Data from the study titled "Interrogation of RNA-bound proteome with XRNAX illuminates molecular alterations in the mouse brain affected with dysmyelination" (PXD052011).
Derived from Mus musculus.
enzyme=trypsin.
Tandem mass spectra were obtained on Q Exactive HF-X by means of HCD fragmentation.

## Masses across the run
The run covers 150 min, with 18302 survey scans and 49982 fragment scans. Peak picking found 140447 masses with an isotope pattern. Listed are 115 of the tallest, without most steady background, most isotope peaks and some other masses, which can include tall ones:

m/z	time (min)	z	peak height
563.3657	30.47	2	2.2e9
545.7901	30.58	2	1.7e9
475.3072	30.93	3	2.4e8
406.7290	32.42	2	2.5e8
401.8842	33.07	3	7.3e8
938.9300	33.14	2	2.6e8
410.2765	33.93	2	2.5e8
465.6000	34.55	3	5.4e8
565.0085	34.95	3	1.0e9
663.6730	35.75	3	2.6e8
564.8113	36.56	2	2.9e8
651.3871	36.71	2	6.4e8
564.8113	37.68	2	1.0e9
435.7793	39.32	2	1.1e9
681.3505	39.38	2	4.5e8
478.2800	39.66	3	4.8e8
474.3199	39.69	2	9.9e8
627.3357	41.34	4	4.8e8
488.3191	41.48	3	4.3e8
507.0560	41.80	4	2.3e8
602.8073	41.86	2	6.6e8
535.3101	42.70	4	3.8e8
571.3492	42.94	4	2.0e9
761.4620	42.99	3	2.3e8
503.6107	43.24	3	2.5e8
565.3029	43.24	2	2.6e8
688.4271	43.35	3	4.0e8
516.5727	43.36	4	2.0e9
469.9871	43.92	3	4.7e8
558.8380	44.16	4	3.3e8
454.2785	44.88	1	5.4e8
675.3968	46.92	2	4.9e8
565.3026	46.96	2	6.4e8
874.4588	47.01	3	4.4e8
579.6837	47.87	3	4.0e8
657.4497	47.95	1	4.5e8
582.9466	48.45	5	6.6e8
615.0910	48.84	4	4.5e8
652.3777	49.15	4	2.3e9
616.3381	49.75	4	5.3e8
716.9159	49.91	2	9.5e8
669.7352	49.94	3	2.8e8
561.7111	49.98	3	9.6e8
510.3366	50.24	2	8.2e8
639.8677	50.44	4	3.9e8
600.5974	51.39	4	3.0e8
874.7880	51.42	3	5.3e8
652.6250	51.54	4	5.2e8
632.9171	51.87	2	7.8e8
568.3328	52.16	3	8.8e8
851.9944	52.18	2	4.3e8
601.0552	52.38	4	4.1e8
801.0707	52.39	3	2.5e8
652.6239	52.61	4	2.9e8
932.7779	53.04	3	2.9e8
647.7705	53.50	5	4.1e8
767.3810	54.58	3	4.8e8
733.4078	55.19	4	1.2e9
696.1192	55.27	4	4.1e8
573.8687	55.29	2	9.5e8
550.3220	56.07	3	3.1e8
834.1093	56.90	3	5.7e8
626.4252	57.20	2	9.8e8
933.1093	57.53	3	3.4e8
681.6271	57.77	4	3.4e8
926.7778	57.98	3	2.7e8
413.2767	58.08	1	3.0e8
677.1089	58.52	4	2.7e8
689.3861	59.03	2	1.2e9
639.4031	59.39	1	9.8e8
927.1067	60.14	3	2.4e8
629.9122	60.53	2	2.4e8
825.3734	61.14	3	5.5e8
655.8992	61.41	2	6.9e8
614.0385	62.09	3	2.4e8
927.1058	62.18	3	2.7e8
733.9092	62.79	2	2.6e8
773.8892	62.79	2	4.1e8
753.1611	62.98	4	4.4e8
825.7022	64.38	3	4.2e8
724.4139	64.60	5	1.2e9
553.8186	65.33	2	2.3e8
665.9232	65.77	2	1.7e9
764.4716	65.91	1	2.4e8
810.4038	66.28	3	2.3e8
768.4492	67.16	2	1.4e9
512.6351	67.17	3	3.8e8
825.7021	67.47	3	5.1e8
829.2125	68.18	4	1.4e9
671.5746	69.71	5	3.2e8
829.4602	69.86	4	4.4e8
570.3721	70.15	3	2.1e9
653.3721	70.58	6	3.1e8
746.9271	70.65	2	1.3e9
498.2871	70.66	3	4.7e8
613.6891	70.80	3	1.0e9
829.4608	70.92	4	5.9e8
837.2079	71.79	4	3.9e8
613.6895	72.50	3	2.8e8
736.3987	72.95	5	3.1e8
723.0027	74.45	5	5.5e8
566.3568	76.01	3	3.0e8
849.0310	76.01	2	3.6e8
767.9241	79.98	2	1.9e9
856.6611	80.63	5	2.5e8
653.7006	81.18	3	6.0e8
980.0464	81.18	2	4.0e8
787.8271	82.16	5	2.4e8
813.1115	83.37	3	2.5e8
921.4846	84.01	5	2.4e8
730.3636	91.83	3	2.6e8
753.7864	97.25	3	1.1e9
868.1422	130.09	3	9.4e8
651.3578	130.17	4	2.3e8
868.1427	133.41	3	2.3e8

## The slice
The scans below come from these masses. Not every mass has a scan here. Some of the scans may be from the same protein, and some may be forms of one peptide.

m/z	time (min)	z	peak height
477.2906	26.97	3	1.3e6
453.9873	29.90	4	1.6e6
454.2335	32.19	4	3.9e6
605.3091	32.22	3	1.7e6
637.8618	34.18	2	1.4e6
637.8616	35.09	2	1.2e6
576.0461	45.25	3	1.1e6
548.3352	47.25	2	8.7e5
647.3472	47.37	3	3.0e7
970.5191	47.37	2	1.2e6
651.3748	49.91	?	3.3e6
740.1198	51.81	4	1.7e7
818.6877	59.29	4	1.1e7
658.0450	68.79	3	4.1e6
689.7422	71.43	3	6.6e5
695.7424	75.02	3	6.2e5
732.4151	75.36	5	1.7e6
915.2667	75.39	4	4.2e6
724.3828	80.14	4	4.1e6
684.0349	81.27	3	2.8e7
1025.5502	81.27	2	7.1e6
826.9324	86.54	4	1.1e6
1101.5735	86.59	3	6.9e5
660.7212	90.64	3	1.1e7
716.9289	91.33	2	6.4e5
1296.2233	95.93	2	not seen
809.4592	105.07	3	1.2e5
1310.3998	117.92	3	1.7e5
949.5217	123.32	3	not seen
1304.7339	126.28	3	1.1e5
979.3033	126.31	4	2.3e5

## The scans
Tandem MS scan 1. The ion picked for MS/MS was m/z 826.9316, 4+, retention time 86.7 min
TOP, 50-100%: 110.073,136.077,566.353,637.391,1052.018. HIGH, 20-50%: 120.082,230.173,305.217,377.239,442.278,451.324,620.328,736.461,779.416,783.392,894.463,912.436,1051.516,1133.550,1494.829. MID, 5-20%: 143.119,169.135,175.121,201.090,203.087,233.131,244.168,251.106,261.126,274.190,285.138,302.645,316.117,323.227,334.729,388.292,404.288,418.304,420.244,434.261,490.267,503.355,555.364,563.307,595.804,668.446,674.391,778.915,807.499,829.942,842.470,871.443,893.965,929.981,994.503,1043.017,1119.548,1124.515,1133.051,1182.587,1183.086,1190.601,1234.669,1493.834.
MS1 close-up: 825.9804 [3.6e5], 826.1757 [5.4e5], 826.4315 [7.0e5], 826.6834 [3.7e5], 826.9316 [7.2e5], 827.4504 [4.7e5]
Proposed sequence: (tmtpro)-EEGYEPDK(tmtpro)TEAEDYVMAVADK(tmtpro) via the M+3 peak [near certain, 99%]
Identified fragments: 136.077 imm(Y), 201.090 int EA, 203.087 int MA, 305.217 cleaved tag, 316.117 int AED, 434.261 b1, 451.324 y1, 563.307 b2, 566.353 y2, 620.328 b3, 637.391 y3, 736.461 y4, 778.915 b8++, 779.416 b8++ isotope, 783.392 b4, 807.499 y5, 893.965 b10++, 894.463 b10++ isotope, 912.436 b5, 1051.516 b13++, 1052.018 b13++ isotope, 1124.515 b7, 1133.051 b14++, 1133.550 b14++ isotope, 1182.587 b15++, 1183.086 b15++ isotope

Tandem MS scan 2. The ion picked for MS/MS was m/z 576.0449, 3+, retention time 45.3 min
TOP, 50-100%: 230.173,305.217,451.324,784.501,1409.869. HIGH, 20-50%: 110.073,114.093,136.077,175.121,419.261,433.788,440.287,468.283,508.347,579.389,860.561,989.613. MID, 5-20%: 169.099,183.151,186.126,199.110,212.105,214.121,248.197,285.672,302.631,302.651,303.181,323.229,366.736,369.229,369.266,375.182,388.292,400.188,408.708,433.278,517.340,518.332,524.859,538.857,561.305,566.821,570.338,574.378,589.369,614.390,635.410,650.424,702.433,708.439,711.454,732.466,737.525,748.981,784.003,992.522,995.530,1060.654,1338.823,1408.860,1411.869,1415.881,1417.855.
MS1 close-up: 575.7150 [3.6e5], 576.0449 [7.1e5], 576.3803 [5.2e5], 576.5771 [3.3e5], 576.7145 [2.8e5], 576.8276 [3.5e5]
Proposed sequence: (tmtpro)-K(tmtpro)EPLAAGK(tmtpro) [near certain, 99%]
Identified fragments: 305.217 cleaved tag, 369.266 b1++, 433.788 b2++, 451.324 y1, 508.347 y2, 538.857 b4++, 574.378 b5++, 579.389 y3, 650.424 y4, 737.525 b1, 860.561 y6, 989.613 y7

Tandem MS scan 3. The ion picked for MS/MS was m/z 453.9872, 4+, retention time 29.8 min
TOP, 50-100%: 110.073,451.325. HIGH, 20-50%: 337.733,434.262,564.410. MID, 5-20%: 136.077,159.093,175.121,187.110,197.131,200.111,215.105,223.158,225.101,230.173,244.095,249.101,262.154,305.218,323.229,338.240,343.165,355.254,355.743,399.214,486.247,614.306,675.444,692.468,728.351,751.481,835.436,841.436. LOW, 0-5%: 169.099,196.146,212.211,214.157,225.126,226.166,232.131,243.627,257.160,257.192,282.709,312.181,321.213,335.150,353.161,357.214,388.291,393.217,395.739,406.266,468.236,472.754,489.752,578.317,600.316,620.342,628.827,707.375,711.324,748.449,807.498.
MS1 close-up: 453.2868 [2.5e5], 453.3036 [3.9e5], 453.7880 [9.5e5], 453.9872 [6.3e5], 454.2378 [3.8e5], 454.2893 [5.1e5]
Proposed sequence: (tmtpro)-EWSQHINGASHSR [near certain, 99%]
Identified fragments: 110.073 imm(H), 159.093 imm(W), 175.121 y1, 200.111 y3++, 243.627 y4++, 262.154 y2, 305.218 cleaved tag, 335.150 int SQH-H2O, 353.161 int SQH, 399.214 y3, 406.266 a1, 434.262 b1, 468.236 y4-H2O, 486.247 y4, 489.752 y9++, 600.316 b7++, 614.306 y6, 620.342 b2, 628.827 b8++, 707.375 b3, 711.324 y7-NH3, 728.351 y7, 835.436 b4, 841.436 y8

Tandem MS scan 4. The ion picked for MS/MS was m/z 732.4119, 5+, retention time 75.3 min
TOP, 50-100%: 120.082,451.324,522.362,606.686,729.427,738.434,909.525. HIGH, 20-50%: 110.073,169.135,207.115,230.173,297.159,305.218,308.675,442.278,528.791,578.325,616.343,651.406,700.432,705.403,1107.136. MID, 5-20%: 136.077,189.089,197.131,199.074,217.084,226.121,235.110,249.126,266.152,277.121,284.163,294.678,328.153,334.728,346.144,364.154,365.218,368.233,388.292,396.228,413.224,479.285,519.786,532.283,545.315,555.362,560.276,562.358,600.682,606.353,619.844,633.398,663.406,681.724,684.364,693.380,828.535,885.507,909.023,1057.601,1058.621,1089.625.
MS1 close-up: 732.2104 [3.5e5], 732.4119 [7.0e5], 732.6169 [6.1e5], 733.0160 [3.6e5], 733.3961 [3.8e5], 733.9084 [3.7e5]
Proposed sequence: (tmtpro)-SSHLPTEVTEK(tmtpro)PQAVPVSFEFSEAK(tmtpro) via the M+1 peak [near certain, 99%]
Identified fragments: 110.073 imm(H), 120.082 imm(F), 169.135 int VP-CO, 189.089 int SE-CO, 197.131 int VP, 199.074 int SE-H2O, 207.115 int SF-CO, 217.084 int SE, 226.121 int PQ, 235.110 int SF, 249.126 int FE-CO, 266.152 int PVS-H2O, 277.121 int FE, 284.163 int PVS, 297.159 int PQA, 305.218 cleaved tag, 308.675 b3++, 328.153 int PTE, 346.144 int SFE-H2O, 364.154 int SFE, 365.218 b4++, 396.228 int PQAV, 451.324 y1, 479.285 b2, 519.786 b7-H2O++, 522.362 y2, 528.791 b7++, 560.276 int PVSFE, 562.358 int EK(tmtpro), 578.325 b8++, 606.686 b11+++, 616.343 b3, 619.844 b9-H2O++, 633.398 y3-H2O, 651.406 y3, 663.406 int TEK(tmtpro), 681.724 b13+++, 684.364 b10-H2O++, 705.403 b14+++, 729.427 b4, 738.434 y4, 885.507 y5, 909.525 b11++, 1057.601 b14++, 1107.136 b15++

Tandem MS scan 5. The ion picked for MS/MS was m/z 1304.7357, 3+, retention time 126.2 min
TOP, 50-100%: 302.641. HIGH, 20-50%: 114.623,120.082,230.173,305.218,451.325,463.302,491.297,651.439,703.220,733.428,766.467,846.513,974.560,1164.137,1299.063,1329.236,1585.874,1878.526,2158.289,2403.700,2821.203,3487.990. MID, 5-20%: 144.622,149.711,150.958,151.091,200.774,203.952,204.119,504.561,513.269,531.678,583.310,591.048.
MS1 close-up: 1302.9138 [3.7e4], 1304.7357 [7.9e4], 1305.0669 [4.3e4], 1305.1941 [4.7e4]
Proposed sequence: (tmtpro)-WELLQQMNVGTRPINLEPIFQGYIDSLK(tmtpro) via the M+1 peak [very likely, 85%]; alternatively (tmtpro)-WELLQQMNVGTRPINLEPIFQ(deam)GYIDSLK(tmtpro) [long shot, 5%]
Identified fragments for the leading candidate: 120.082 imm(F), 305.218 cleaved tag, 451.325 y1, 463.302 a1, 491.297 b1, 651.439 y3, 733.428 b3, 766.467 y4, 846.513 b4, 974.560 b5, 1164.137 b17++

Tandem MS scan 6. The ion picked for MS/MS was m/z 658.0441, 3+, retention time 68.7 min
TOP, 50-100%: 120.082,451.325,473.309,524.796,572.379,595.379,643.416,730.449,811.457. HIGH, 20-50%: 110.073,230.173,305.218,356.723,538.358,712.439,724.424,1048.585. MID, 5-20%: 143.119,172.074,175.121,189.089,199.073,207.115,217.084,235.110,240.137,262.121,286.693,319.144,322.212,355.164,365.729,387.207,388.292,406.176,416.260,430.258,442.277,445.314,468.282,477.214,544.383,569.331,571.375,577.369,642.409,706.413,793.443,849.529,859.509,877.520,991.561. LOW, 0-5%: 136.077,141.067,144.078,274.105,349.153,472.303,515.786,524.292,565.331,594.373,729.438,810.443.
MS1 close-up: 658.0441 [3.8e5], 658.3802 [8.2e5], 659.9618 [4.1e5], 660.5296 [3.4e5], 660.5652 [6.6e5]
Proposed sequence: (tmtpro)-PAVASFNGLSEGSK(tmtpro) [near certain, 99%]
Identified fragments: 120.082 imm(F), 144.078 int NG-CO, 172.074 int NG, 189.089 int SE-CO, 199.073 int SE-H2O, 207.115 int SF-CO, 217.084 int SE, 235.110 int SF, 262.121 int FN, 274.105 int SEG, 305.218 cleaved tag, 319.144 int FNG, 349.153 int SFN, 406.176 int SFNG, 445.314 a2, 451.325 y1, 473.309 b2, 524.292 y13+++, 538.358 y2, 544.383 a3, 572.379 b3, 577.369 y3-H2O, 595.379 y3, 643.416 b4, 706.413 y4-H2O, 712.439 b5-H2O, 724.424 y4, 730.449 b5, 793.443 y5-H2O, 811.457 y5, 849.529 a6, 859.509 b6-H2O, 877.520 b6, 991.561 b7, 1048.585 b8

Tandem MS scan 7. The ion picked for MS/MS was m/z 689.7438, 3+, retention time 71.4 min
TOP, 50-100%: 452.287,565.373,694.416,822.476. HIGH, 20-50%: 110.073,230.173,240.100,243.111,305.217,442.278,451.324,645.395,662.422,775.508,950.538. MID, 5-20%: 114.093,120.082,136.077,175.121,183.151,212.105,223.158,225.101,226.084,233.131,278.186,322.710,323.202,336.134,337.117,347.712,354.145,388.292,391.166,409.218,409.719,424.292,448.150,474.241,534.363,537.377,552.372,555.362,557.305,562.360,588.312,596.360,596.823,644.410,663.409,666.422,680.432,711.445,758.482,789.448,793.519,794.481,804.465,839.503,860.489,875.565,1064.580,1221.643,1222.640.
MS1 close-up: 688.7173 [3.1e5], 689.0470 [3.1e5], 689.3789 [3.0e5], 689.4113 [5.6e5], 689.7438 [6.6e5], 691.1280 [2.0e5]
Proposed sequence: (tmtpro)-FLEQIQEPLDVK(tmtpro) [very likely, 95%]
Identified fragments: 120.082 imm(F), 305.217 cleaved tag, 424.292 a1, 451.324 y1, 452.287 b1, 537.377 a2, 565.373 b2, 666.422 a3, 694.416 b3, 794.481 a4, 804.465 b4-H2O, 822.476 b4, 875.565 y5

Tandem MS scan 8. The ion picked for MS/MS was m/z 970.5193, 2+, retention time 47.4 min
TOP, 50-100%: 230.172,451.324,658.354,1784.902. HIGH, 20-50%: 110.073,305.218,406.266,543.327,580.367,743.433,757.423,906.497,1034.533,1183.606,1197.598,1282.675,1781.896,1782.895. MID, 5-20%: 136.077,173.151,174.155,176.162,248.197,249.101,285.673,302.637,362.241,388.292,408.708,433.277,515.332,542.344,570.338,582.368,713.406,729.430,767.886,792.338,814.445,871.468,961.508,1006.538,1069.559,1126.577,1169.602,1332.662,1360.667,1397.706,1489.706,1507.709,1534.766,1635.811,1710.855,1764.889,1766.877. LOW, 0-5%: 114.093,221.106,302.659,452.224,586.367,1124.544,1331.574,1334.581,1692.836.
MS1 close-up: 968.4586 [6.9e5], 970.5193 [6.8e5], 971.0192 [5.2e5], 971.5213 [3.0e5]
Proposed sequence: (tmtpro)-THDVGGYYYEK(tmtpro) [near certain, 99%]
Identified fragments: 110.073 imm(H), 136.077 imm(Y), 305.218 cleaved tag, 406.266 b1, 451.324 y1, 515.332 a2, 543.327 b2, 580.367 y2, 658.354 b3, 729.430 a4, 743.433 y3, 757.423 b4, 767.886 y10++, 814.445 b5, 871.468 b6, 906.497 y4, 961.508 precursor-H2O++, 1006.538 a7, 1034.533 b7, 1069.559 y5, 1126.577 y6, 1169.602 a8, 1183.606 y7, 1197.598 b8, 1282.675 y8, 1332.662 a9, 1360.667 b9, 1397.706 y9, 1489.706 b10, 1534.766 y10

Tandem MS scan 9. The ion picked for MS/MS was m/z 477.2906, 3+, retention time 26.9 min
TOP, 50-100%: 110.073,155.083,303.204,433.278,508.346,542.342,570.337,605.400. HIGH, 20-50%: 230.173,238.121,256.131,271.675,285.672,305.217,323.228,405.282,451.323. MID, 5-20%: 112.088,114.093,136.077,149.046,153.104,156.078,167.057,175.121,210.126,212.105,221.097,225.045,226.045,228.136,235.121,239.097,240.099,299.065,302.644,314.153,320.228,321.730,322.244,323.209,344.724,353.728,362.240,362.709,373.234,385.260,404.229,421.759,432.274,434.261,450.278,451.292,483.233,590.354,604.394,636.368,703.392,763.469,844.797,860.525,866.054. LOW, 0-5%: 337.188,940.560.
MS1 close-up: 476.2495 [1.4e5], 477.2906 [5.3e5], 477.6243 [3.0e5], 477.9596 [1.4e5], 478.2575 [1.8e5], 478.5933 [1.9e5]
Proposed sequence: (tmtpro)-GAHPGTPGK(tmtpro) [near certain, 99%]
Identified fragments: 110.073 imm(H), 155.083 int PG, 235.121 int HP, 238.121 int PGT-H2O, 256.131 int PGT, 285.672 b3++, 303.204 y3++, 305.217 cleaved tag, 344.724 y4-H2O++, 353.728 y4++, 362.240 b1, 362.709 b5++, 373.234 y5-H2O++, 404.229 b6-H2O++, 405.282 a2, 421.759 y6-H2O++, 433.278 b2, 451.323 y1, 508.346 y2, 542.342 a3, 570.337 b3, 605.400 y3, 763.469 y5, 860.525 y6

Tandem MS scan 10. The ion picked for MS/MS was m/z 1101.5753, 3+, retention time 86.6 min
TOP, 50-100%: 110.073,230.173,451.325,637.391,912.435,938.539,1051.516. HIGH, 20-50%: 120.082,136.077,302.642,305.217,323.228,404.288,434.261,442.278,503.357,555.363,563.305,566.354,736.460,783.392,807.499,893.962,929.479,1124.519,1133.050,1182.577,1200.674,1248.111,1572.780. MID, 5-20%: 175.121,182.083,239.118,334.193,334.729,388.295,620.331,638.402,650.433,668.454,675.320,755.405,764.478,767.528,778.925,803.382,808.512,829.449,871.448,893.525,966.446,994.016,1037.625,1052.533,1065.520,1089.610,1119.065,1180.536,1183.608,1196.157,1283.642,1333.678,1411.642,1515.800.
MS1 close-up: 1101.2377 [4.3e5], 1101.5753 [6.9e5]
Proposed sequence: (tmtpro)-EEGYEPDK(tmtpro)TEAEDYVMAVADK(tmtpro) via the M+1 peak [near certain, 99%]
Identified fragments: 136.077 imm(Y), 305.217 cleaved tag, 434.261 b1, 451.325 y1, 563.305 b2, 566.354 y2, 620.331 b3, 637.391 y3, 736.460 y4, 783.392 b4, 807.499 y5, 893.962 b10++, 912.435 b5, 929.479 b11++, 938.539 y6, 1051.516 b13++, 1124.519 b7, 1133.050 b14++, 1182.577 b15++, 1200.674 y8, 1248.111 b16++

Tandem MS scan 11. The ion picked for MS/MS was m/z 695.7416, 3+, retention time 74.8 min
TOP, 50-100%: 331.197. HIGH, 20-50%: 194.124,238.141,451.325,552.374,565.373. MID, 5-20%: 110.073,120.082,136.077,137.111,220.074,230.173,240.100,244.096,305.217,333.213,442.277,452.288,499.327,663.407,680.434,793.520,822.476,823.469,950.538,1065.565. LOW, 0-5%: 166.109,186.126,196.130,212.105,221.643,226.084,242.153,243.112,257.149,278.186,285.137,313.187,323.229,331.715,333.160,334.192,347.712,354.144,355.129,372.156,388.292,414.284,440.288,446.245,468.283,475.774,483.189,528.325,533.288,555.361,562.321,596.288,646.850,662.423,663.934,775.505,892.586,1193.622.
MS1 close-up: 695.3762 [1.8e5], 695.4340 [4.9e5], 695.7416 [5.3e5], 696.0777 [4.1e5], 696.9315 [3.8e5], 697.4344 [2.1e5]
Proposed sequence: (tmtpro)-FLEQQN(deam)QVLQTK(tmtpro) [near certain, 99%]
Identified fragments: 120.082 imm(F), 305.217 cleaved tag, 331.715 y3-H2O++, 372.156 int QQN(deam), 451.325 y1, 452.288 b1, 552.374 y2, 565.373 b2, 662.423 y3-H2O, 663.407 y3-NH3, 680.434 y3, 775.505 y4-H2O, 793.520 y4, 822.476 b4, 892.586 y5, 950.538 b5, 1065.565 b6, 1193.622 b7

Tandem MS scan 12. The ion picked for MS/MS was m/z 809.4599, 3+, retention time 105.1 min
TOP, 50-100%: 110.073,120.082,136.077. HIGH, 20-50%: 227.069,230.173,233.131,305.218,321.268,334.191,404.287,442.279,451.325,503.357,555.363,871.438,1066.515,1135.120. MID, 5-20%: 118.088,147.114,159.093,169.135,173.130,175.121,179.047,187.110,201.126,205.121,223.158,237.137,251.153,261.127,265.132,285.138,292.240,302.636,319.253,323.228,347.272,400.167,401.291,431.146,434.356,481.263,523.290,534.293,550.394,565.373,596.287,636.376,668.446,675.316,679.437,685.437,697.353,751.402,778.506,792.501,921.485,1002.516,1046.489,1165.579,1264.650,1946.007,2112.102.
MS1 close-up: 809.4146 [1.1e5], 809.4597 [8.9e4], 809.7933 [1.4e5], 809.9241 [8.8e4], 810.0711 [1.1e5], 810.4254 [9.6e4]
Proposed sequence: (tmtpro)-MSIN(deam)AEDVVVGDLVEVK(tmtpro) [near certain, 99%]
Identified fragments: 305.218 cleaved tag, 451.325 y1, 523.290 b2, 550.394 y2, 636.376 b3, 679.437 y3, 751.402 b4, 778.506 y4, 1066.515 b7, 1165.579 b8, 1264.650 b9

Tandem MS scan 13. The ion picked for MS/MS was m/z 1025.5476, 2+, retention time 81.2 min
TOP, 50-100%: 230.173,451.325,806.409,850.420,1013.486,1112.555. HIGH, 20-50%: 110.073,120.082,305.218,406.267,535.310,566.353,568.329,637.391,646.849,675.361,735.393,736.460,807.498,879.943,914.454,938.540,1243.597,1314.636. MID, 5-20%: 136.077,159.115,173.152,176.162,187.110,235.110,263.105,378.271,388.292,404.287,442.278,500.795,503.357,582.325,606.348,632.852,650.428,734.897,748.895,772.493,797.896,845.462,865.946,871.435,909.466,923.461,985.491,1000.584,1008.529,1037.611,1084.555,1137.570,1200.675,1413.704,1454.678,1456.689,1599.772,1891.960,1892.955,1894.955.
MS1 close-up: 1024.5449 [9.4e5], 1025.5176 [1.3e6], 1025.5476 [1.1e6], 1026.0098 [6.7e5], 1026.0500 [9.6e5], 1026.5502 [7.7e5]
Proposed sequence: (tmtpro)-TEAEDYVMAVADK(tmtpro) [near certain, 99%]
Identified fragments: 136.077 imm(Y), 305.218 cleaved tag, 378.271 a1, 406.267 b1, 451.325 y1, 535.310 b2, 566.353 y2, 606.348 b3, 637.391 y3, 735.393 b4, 736.460 y4, 807.498 y5, 850.420 b5, 938.540 y6, 985.491 a6, 1013.486 b6, 1037.611 y7, 1084.555 a7, 1112.555 b7, 1200.675 y8, 1243.597 b8, 1314.636 b9, 1413.704 b10, 1599.772 b12

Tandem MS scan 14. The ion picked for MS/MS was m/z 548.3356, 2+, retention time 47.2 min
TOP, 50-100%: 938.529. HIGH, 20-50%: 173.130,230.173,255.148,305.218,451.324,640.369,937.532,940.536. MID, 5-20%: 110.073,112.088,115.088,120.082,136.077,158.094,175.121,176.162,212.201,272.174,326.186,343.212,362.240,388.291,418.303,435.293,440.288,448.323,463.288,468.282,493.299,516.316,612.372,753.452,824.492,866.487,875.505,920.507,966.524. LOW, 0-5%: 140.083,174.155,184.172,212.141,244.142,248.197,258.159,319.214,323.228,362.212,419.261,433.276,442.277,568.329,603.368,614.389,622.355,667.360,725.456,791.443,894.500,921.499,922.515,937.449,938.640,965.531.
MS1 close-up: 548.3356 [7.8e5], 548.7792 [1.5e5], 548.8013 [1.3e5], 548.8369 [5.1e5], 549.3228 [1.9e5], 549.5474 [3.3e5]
Proposed sequence: (tmtpro)-STFIAPR [very likely, 95%]
Identified fragments: 112.088 imm(R-NH3), 120.082 imm(F), 158.094 y1-NH3, 175.121 y1, 255.148 y2-NH3, 272.174 y2, 305.218 cleaved tag, 326.186 y3-NH3, 343.212 y3, 362.212 int TFI, 493.299 b2, 603.368 y5, 612.372 a3, 622.355 b3-H2O, 640.369 b3, 725.456 a4, 753.452 b4, 824.492 b5

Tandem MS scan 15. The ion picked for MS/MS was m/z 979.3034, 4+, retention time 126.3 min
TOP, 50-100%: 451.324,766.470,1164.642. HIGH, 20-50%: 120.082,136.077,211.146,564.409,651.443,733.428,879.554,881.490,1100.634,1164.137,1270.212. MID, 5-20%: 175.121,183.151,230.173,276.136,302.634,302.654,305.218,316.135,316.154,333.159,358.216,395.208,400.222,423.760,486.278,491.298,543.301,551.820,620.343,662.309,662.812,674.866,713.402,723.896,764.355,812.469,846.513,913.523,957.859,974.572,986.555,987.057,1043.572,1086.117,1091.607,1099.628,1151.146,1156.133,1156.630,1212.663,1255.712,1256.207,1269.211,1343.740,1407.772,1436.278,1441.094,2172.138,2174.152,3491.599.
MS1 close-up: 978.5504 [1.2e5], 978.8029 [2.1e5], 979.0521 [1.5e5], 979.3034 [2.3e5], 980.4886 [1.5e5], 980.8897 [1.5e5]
Proposed sequence: (tmtpro)-WELLQQMNVGTRPINLEPIFQGYIDSLK(tmtpro) via the M+3 peak [very likely, 90%]; alternatively (tmtpro)-WELLQQMN(deam)VGTRPINLEPIFQGYIDSLK(tmtpro) via the M+2 peak [long shot, 5%]
Identified fragments for the leading candidate: 120.082 imm(F), 136.077 imm(Y), 183.151 int PI-CO, 211.146 int PI, 276.136 int FQ, 305.218 cleaved tag, 316.154 int IDS, 333.159 int FQG, 358.216 int PIF, 451.324 y1, 486.278 int PIFQ, 491.298 b1, 543.301 int PIFQG, 564.409 y2, 620.343 b2, 651.443 y3, 733.428 b3, 766.470 y4, 846.513 b4, 879.554 y5, 974.572 b5, 1164.137 b17++, 1164.642 b17++ isotope, 1212.663 b18++, 1269.211 b19++

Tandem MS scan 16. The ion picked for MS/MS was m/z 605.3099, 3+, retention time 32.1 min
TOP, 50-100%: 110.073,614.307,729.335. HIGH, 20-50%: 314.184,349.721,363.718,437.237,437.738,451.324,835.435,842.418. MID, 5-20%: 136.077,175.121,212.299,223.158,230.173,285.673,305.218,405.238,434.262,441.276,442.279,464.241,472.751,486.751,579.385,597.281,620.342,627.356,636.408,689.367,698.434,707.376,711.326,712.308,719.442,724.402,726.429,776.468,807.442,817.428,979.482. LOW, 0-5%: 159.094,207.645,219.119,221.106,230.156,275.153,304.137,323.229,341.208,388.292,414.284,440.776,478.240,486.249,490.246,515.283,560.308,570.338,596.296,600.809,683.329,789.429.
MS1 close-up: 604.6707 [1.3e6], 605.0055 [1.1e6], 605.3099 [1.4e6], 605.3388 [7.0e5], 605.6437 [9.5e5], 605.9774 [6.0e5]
Against scan 3, the neutral mass is about 0.99 Da heavier. Recurring here: scan 3's b1, b2, b3, b4, y1, y4 and y6. Moved by the same mass, divided by the ion's charge: that scan's b7++ to 600.809, y7 to 729.335, y8 to 842.418, y9++ to 490.246.
Proposed sequence: (tmtpro)-EWSQHIN(deam)GASHSR [near certain, 99%]
Identified fragments: 110.073 imm(H), 159.094 imm(W), 175.121 y1, 305.218 cleaved tag, 434.262 b1, 478.240 b5-NH3++, 486.249 y4, 486.751 b5++, 490.246 y9++, 596.296 y6-H2O, 597.281 y6-NH3, 600.809 b7++, 614.307 y6, 620.342 b2, 689.367 b3-H2O, 707.376 b3, 711.326 y7-H2O, 712.308 y7-NH3, 729.335 y7, 807.442 a4, 817.428 b4-H2O, 835.435 b4, 842.418 y8, 979.482 y9

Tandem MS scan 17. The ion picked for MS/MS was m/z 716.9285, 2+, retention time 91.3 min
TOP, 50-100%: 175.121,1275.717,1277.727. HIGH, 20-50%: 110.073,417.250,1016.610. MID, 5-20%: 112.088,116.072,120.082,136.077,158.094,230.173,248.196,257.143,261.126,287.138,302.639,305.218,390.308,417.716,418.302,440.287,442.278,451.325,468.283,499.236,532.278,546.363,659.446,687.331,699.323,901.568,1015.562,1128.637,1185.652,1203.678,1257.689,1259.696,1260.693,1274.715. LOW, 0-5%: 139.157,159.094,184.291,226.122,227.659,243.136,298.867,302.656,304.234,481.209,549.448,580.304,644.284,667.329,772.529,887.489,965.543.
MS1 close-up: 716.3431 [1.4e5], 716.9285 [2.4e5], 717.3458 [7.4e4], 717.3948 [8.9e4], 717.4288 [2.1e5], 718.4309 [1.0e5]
Proposed sequence: (tmtpro)-LQLLEDLER [near certain, 99%]
Identified fragments: 112.088 imm(R-NH3), 158.094 y1-NH3, 175.121 y1, 287.138 y2-NH3, 305.218 cleaved tag, 390.308 a1, 417.250 y3, 418.302 b1, 532.278 y4, 546.363 b2, 659.446 b3, 772.529 b4, 887.489 y7, 901.568 b5, 1015.562 y8, 1016.610 b6

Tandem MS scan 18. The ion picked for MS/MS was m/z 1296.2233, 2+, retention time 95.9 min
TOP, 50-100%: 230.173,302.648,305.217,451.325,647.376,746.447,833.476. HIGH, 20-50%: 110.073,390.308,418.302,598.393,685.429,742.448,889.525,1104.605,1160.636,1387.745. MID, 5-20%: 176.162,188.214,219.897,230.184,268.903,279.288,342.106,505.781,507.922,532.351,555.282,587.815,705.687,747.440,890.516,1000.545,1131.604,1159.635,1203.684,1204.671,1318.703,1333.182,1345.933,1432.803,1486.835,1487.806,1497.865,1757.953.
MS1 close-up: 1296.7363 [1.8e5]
Proposed sequence: (tmtpro)-LGGDVSPTQIDVSQFGSFK(tmtpro) via the M+1 peak [near certain, 99%]
Identified fragments: 305.217 cleaved tag, 390.308 a1, 418.302 b1, 451.325 y1, 532.351 b3, 555.282 int PTQID, 598.393 y2, 647.376 b4, 685.429 y3, 742.448 y4, 746.447 b5, 833.476 b6, 889.525 y5, 1000.545 y6-NH3, 1104.605 y7, 1159.635 b9, 1160.636 b9 isotope, 1203.684 y8, 1318.703 y9, 1387.745 b11, 1486.835 b12, 1757.953 y13

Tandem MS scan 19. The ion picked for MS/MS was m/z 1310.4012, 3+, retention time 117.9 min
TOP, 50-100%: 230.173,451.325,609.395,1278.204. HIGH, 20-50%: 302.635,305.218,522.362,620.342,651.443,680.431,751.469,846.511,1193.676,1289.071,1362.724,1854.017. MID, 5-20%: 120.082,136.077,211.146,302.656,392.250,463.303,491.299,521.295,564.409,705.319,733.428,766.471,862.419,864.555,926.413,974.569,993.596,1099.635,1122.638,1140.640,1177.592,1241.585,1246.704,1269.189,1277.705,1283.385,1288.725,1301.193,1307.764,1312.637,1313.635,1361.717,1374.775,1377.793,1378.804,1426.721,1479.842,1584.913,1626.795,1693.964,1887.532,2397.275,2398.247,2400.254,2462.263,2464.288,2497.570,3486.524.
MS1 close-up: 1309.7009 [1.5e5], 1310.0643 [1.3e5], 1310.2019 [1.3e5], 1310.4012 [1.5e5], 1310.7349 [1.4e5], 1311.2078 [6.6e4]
Proposed sequence: (tmtpro)-WELLQQM(ox)NVGTRPINLEPIFQGYIDSLK(tmtpro) via the M+2 peak [toss-up, 50%]; alternatively (tmtpro)-WELLQQM(ox)N(deam)VGTRPINLEPIFQGYIDSLK(tmtpro) via the M+1 peak [long shot, 15%]; alternatively (tmtpro)-WELLQQM(ox)NVGTRPIN(deam)LEPIFQGYIDSLK(tmtpro) via the M+1 peak [long shot, 15%]; alternatively none of these [long shot, 20%]
Identified fragments for the leading candidate: 120.082 imm(F), 136.077 imm(Y), 305.218 cleaved tag, 451.325 y1, 463.303 a1, 491.299 b1, 564.409 y2, 620.342 b2, 651.443 y3, 733.428 b3, 766.471 y4, 846.511 b4, 974.569 b5, 1099.635 y7, 1374.775 y9, 1584.913 y11

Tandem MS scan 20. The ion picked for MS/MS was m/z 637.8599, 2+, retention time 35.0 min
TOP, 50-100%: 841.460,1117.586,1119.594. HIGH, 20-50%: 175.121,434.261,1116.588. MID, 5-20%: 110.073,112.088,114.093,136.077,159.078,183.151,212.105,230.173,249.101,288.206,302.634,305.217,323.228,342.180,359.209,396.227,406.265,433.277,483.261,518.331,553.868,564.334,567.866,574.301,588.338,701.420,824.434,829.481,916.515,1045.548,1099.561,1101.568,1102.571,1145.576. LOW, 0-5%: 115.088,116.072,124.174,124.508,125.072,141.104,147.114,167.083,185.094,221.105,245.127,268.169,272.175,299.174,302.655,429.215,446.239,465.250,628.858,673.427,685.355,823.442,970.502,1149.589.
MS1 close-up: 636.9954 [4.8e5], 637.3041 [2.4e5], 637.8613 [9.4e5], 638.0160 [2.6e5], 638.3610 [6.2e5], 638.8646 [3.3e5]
Proposed sequence: (tmtpro)-Q(deam)PGIQSPSR [near certain, 99%]
Identified fragments: 112.088 imm(R-NH3), 175.121 y1, 245.127 y2-NH3, 268.169 int PGI, 299.174 int GIQ, 305.217 cleaved tag, 342.180 y3-NH3, 359.209 y3, 396.227 int PGIQ, 406.265 a1, 429.215 y4-NH3, 434.261 b1, 446.239 y4, 483.261 int PGIQS, 574.301 y5, 588.338 b3, 628.858 precursor-H2O++, 673.427 a4, 701.420 b4, 824.434 y8-NH3, 829.481 b5, 841.460 y8, 916.515 b6

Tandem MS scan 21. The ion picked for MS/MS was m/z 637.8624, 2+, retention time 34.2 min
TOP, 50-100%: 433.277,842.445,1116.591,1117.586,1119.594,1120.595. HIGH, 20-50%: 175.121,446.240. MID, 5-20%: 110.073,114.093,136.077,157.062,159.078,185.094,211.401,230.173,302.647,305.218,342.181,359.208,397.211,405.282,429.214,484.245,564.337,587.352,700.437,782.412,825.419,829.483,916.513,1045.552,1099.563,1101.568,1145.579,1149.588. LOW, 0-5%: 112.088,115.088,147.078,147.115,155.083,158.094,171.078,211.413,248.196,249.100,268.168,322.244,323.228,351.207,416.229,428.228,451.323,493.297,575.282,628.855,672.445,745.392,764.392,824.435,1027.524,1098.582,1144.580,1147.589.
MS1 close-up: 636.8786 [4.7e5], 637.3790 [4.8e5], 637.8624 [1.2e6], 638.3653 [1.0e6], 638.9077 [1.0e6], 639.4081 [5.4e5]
The same precursor as scan 20. A modification may sit on another residue here, which would move the fragments between the two sites. Shared peaks include scan 20's b5, b6, y1, y3 and y4.
Proposed sequence: (tmtpro)-QPGIQ(deam)SPSR [near certain, 99%]
Identified fragments: 112.088 imm(R-NH3), 158.094 y1-NH3, 175.121 y1, 268.168 int PGI, 305.218 cleaved tag, 342.181 y3-NH3, 359.208 y3, 397.211 int PGIQ(deam), 405.282 a1, 428.228 y4-H2O, 429.214 y4-NH3, 433.277 b1, 446.240 y4, 484.245 int PGIQ(deam)S, 575.282 y5, 587.352 b3, 628.855 precursor-H2O++, 672.445 a4, 700.437 b4, 745.392 y7, 824.435 y8-H2O, 825.419 y8-NH3, 829.483 b5, 842.445 y8, 916.513 b6

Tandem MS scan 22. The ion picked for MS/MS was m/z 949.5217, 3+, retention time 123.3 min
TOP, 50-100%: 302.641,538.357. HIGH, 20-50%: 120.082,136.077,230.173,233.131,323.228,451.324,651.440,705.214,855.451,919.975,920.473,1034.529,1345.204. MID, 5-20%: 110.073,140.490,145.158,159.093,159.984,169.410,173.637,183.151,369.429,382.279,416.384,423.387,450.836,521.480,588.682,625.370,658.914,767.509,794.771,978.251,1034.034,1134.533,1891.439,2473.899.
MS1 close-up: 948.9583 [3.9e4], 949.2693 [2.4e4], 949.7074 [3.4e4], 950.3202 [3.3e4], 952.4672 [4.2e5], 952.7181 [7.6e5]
Proposed sequence: (tmtpro)-AMDFDRDVLSALAEVEQLSK(tmtpro) via the M+1 peak [likely, 70%]; alternatively (tmtpro)-AMDFDRDVLSALAEVEQ(deam)LSK(tmtpro) [long shot, 20%]
Identified fragments for the leading candidate: 120.082 imm(F), 451.324 y1, 538.357 y2, 651.440 y3, 855.451 b13++, 919.975 b14++, 920.473 b14++ isotope, 1034.034 b16++, 1034.529 b16++ isotope

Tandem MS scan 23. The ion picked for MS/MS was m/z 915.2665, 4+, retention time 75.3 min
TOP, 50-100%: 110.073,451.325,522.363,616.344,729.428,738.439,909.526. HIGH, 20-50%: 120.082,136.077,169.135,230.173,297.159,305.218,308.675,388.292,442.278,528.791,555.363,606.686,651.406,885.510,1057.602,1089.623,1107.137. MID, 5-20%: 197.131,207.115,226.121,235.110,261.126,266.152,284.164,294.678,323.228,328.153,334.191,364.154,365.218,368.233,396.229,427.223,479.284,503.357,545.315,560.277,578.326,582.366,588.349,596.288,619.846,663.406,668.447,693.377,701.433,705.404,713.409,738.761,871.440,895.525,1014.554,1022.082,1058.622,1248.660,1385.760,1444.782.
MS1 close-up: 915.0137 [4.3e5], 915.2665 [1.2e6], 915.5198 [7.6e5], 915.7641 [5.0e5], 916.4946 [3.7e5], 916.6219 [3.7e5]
Proposed sequence: (tmtpro)-SSHLPTEVTEK(tmtpro)PQAVPVSFEFSEAK(tmtpro) via the M+1 peak [near certain, 99%]
Identified fragments: 110.073 imm(H), 120.082 imm(F), 169.135 int VP-CO, 197.131 int VP, 207.115 int SF-CO, 226.121 int PQ, 235.110 int SF, 266.152 int PVS-H2O, 284.164 int PVS, 297.159 int PQA, 305.218 cleaved tag, 308.675 b3++, 328.153 int PTE, 364.154 int SFE, 365.218 b4++, 396.229 int PQAV, 427.223 int PTEV, 451.325 y1, 479.284 b2, 522.363 y2, 528.791 b7++, 560.277 int PVSFE, 578.326 b8++, 588.349 a3, 606.686 b11+++, 616.344 b3, 619.846 b9-H2O++, 651.406 y3, 663.406 int TEK(tmtpro), 693.377 b10++, 701.433 a4, 705.404 b14+++, 729.428 b4, 738.439 y4, 885.510 y5, 909.526 b11++, 1014.554 y6, 1022.082 b13++, 1057.602 b14++, 1107.137 b15++, 1248.660 y8, 1444.782 y10

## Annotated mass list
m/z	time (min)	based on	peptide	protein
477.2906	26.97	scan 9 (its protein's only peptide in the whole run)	(tmtpro)-GAHPGTPGK(tmtpro)	Tcof1 (rests on one peptide)
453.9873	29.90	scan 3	(tmtpro)-EWSQHINGASHSR	Matr3
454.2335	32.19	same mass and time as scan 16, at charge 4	(tmtpro)-EWSQHIN(deam)GASHSR	Matr3
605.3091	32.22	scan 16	(tmtpro)-EWSQHIN(deam)GASHSR	Matr3
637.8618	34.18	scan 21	(tmtpro)-QPGIQ(deam)SPSR	Map1b
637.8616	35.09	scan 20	(tmtpro)-Q(deam)PGIQSPSR	Map1b
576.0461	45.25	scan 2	(tmtpro)-K(tmtpro)EPLAAGK(tmtpro)	Map1b
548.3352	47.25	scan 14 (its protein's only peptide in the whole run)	(tmtpro)-STFIAPR	Cbln1 (rests on one peptide)
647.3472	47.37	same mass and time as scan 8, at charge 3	(tmtpro)-THDVGGYYYEK(tmtpro)	Map1b
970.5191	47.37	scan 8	(tmtpro)-THDVGGYYYEK(tmtpro)	Map1b
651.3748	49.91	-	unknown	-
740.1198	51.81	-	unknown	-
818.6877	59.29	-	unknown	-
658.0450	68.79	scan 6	(tmtpro)-PAVASFNGLSEGSK(tmtpro)	Map1b
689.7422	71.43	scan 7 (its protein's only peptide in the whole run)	(tmtpro)-FLEQIQEPLDVK(tmtpro)	Zfp759 (rests on one peptide)
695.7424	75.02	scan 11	(tmtpro)-FLEQQN(deam)QVLQTK(tmtpro)	KRT2 of Homo sapiens (or a close relative), a contaminant
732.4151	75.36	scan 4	(tmtpro)-SSHLPTEVTEK(tmtpro)PQAVPVSFEFSEAK(tmtpro) via the M+1 peak	Map1b
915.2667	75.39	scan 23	(tmtpro)-SSHLPTEVTEK(tmtpro)PQAVPVSFEFSEAK(tmtpro) via the M+1 peak	Map1b
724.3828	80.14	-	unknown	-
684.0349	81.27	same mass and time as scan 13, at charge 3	(tmtpro)-TEAEDYVMAVADK(tmtpro)	Map1b
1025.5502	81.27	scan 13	(tmtpro)-TEAEDYVMAVADK(tmtpro)	Map1b
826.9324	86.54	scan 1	(tmtpro)-EEGYEPDK(tmtpro)TEAEDYVMAVADK(tmtpro) via the M+3 peak	Map1b
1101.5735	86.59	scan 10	(tmtpro)-EEGYEPDK(tmtpro)TEAEDYVMAVADK(tmtpro) via the M+1 peak	Map1b
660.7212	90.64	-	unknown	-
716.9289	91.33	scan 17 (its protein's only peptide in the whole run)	(tmtpro)-LQLLEDLER	Lamb1 (rests on one peptide)
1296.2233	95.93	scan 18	(tmtpro)-LGGDVSPTQIDVSQFGSFK(tmtpro) via the M+1 peak	Map1b
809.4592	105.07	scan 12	(tmtpro)-MSIN(deam)AEDVVVGDLVEVK(tmtpro)	Atp1a1
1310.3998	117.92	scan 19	(tmtpro)-WELLQQM(ox)NVGTRPINLEPIFQGYIDSLK(tmtpro) via the M+2 peak (uncertain)	KRT2 of Homo sapiens (or a close relative), a contaminant
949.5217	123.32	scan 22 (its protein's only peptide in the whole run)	(tmtpro)-AMDFDRDVLSALAEVEQLSK(tmtpro) via the M+1 peak (uncertain)	Lamb1 (rests on one peptide)
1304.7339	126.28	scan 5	(tmtpro)-WELLQQMNVGTRPINLEPIFQGYIDSLK(tmtpro) via the M+1 peak	KRT2 of Homo sapiens (or a close relative), a contaminant
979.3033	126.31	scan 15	(tmtpro)-WELLQQMNVGTRPINLEPIFQGYIDSLK(tmtpro) via the M+3 peak	KRT2 of Homo sapiens (or a close relative), a contaminant

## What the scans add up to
- Scans 1, 2, 4, 6, 8, 10, 13, 18, 20, 21 and 23: 8 peptides of Microtubule-associated protein 1B (Map1b, P14873). These scans cover residues 765-772, 1028-1048, 1068-1076, 1174-1187, 1340-1364, 1492-1510 and 1894-1904 of its 2464 residues.
- Scans 5, 11, 15 and 19: 2 peptides of Keratin, type II cytoskeletal 2 epidermal (KRT2, P35908, Homo sapiens), a common contaminant. These scans cover residues 198-237 of its 639 residues. 1 of the peptides could also come from a close relative.
- Scans 17 and 22: 2 peptides of Laminin subunit beta-1 (Lamb1, P02469). These scans cover residues 1444-1463 and 1737-1745 of its 1786 residues.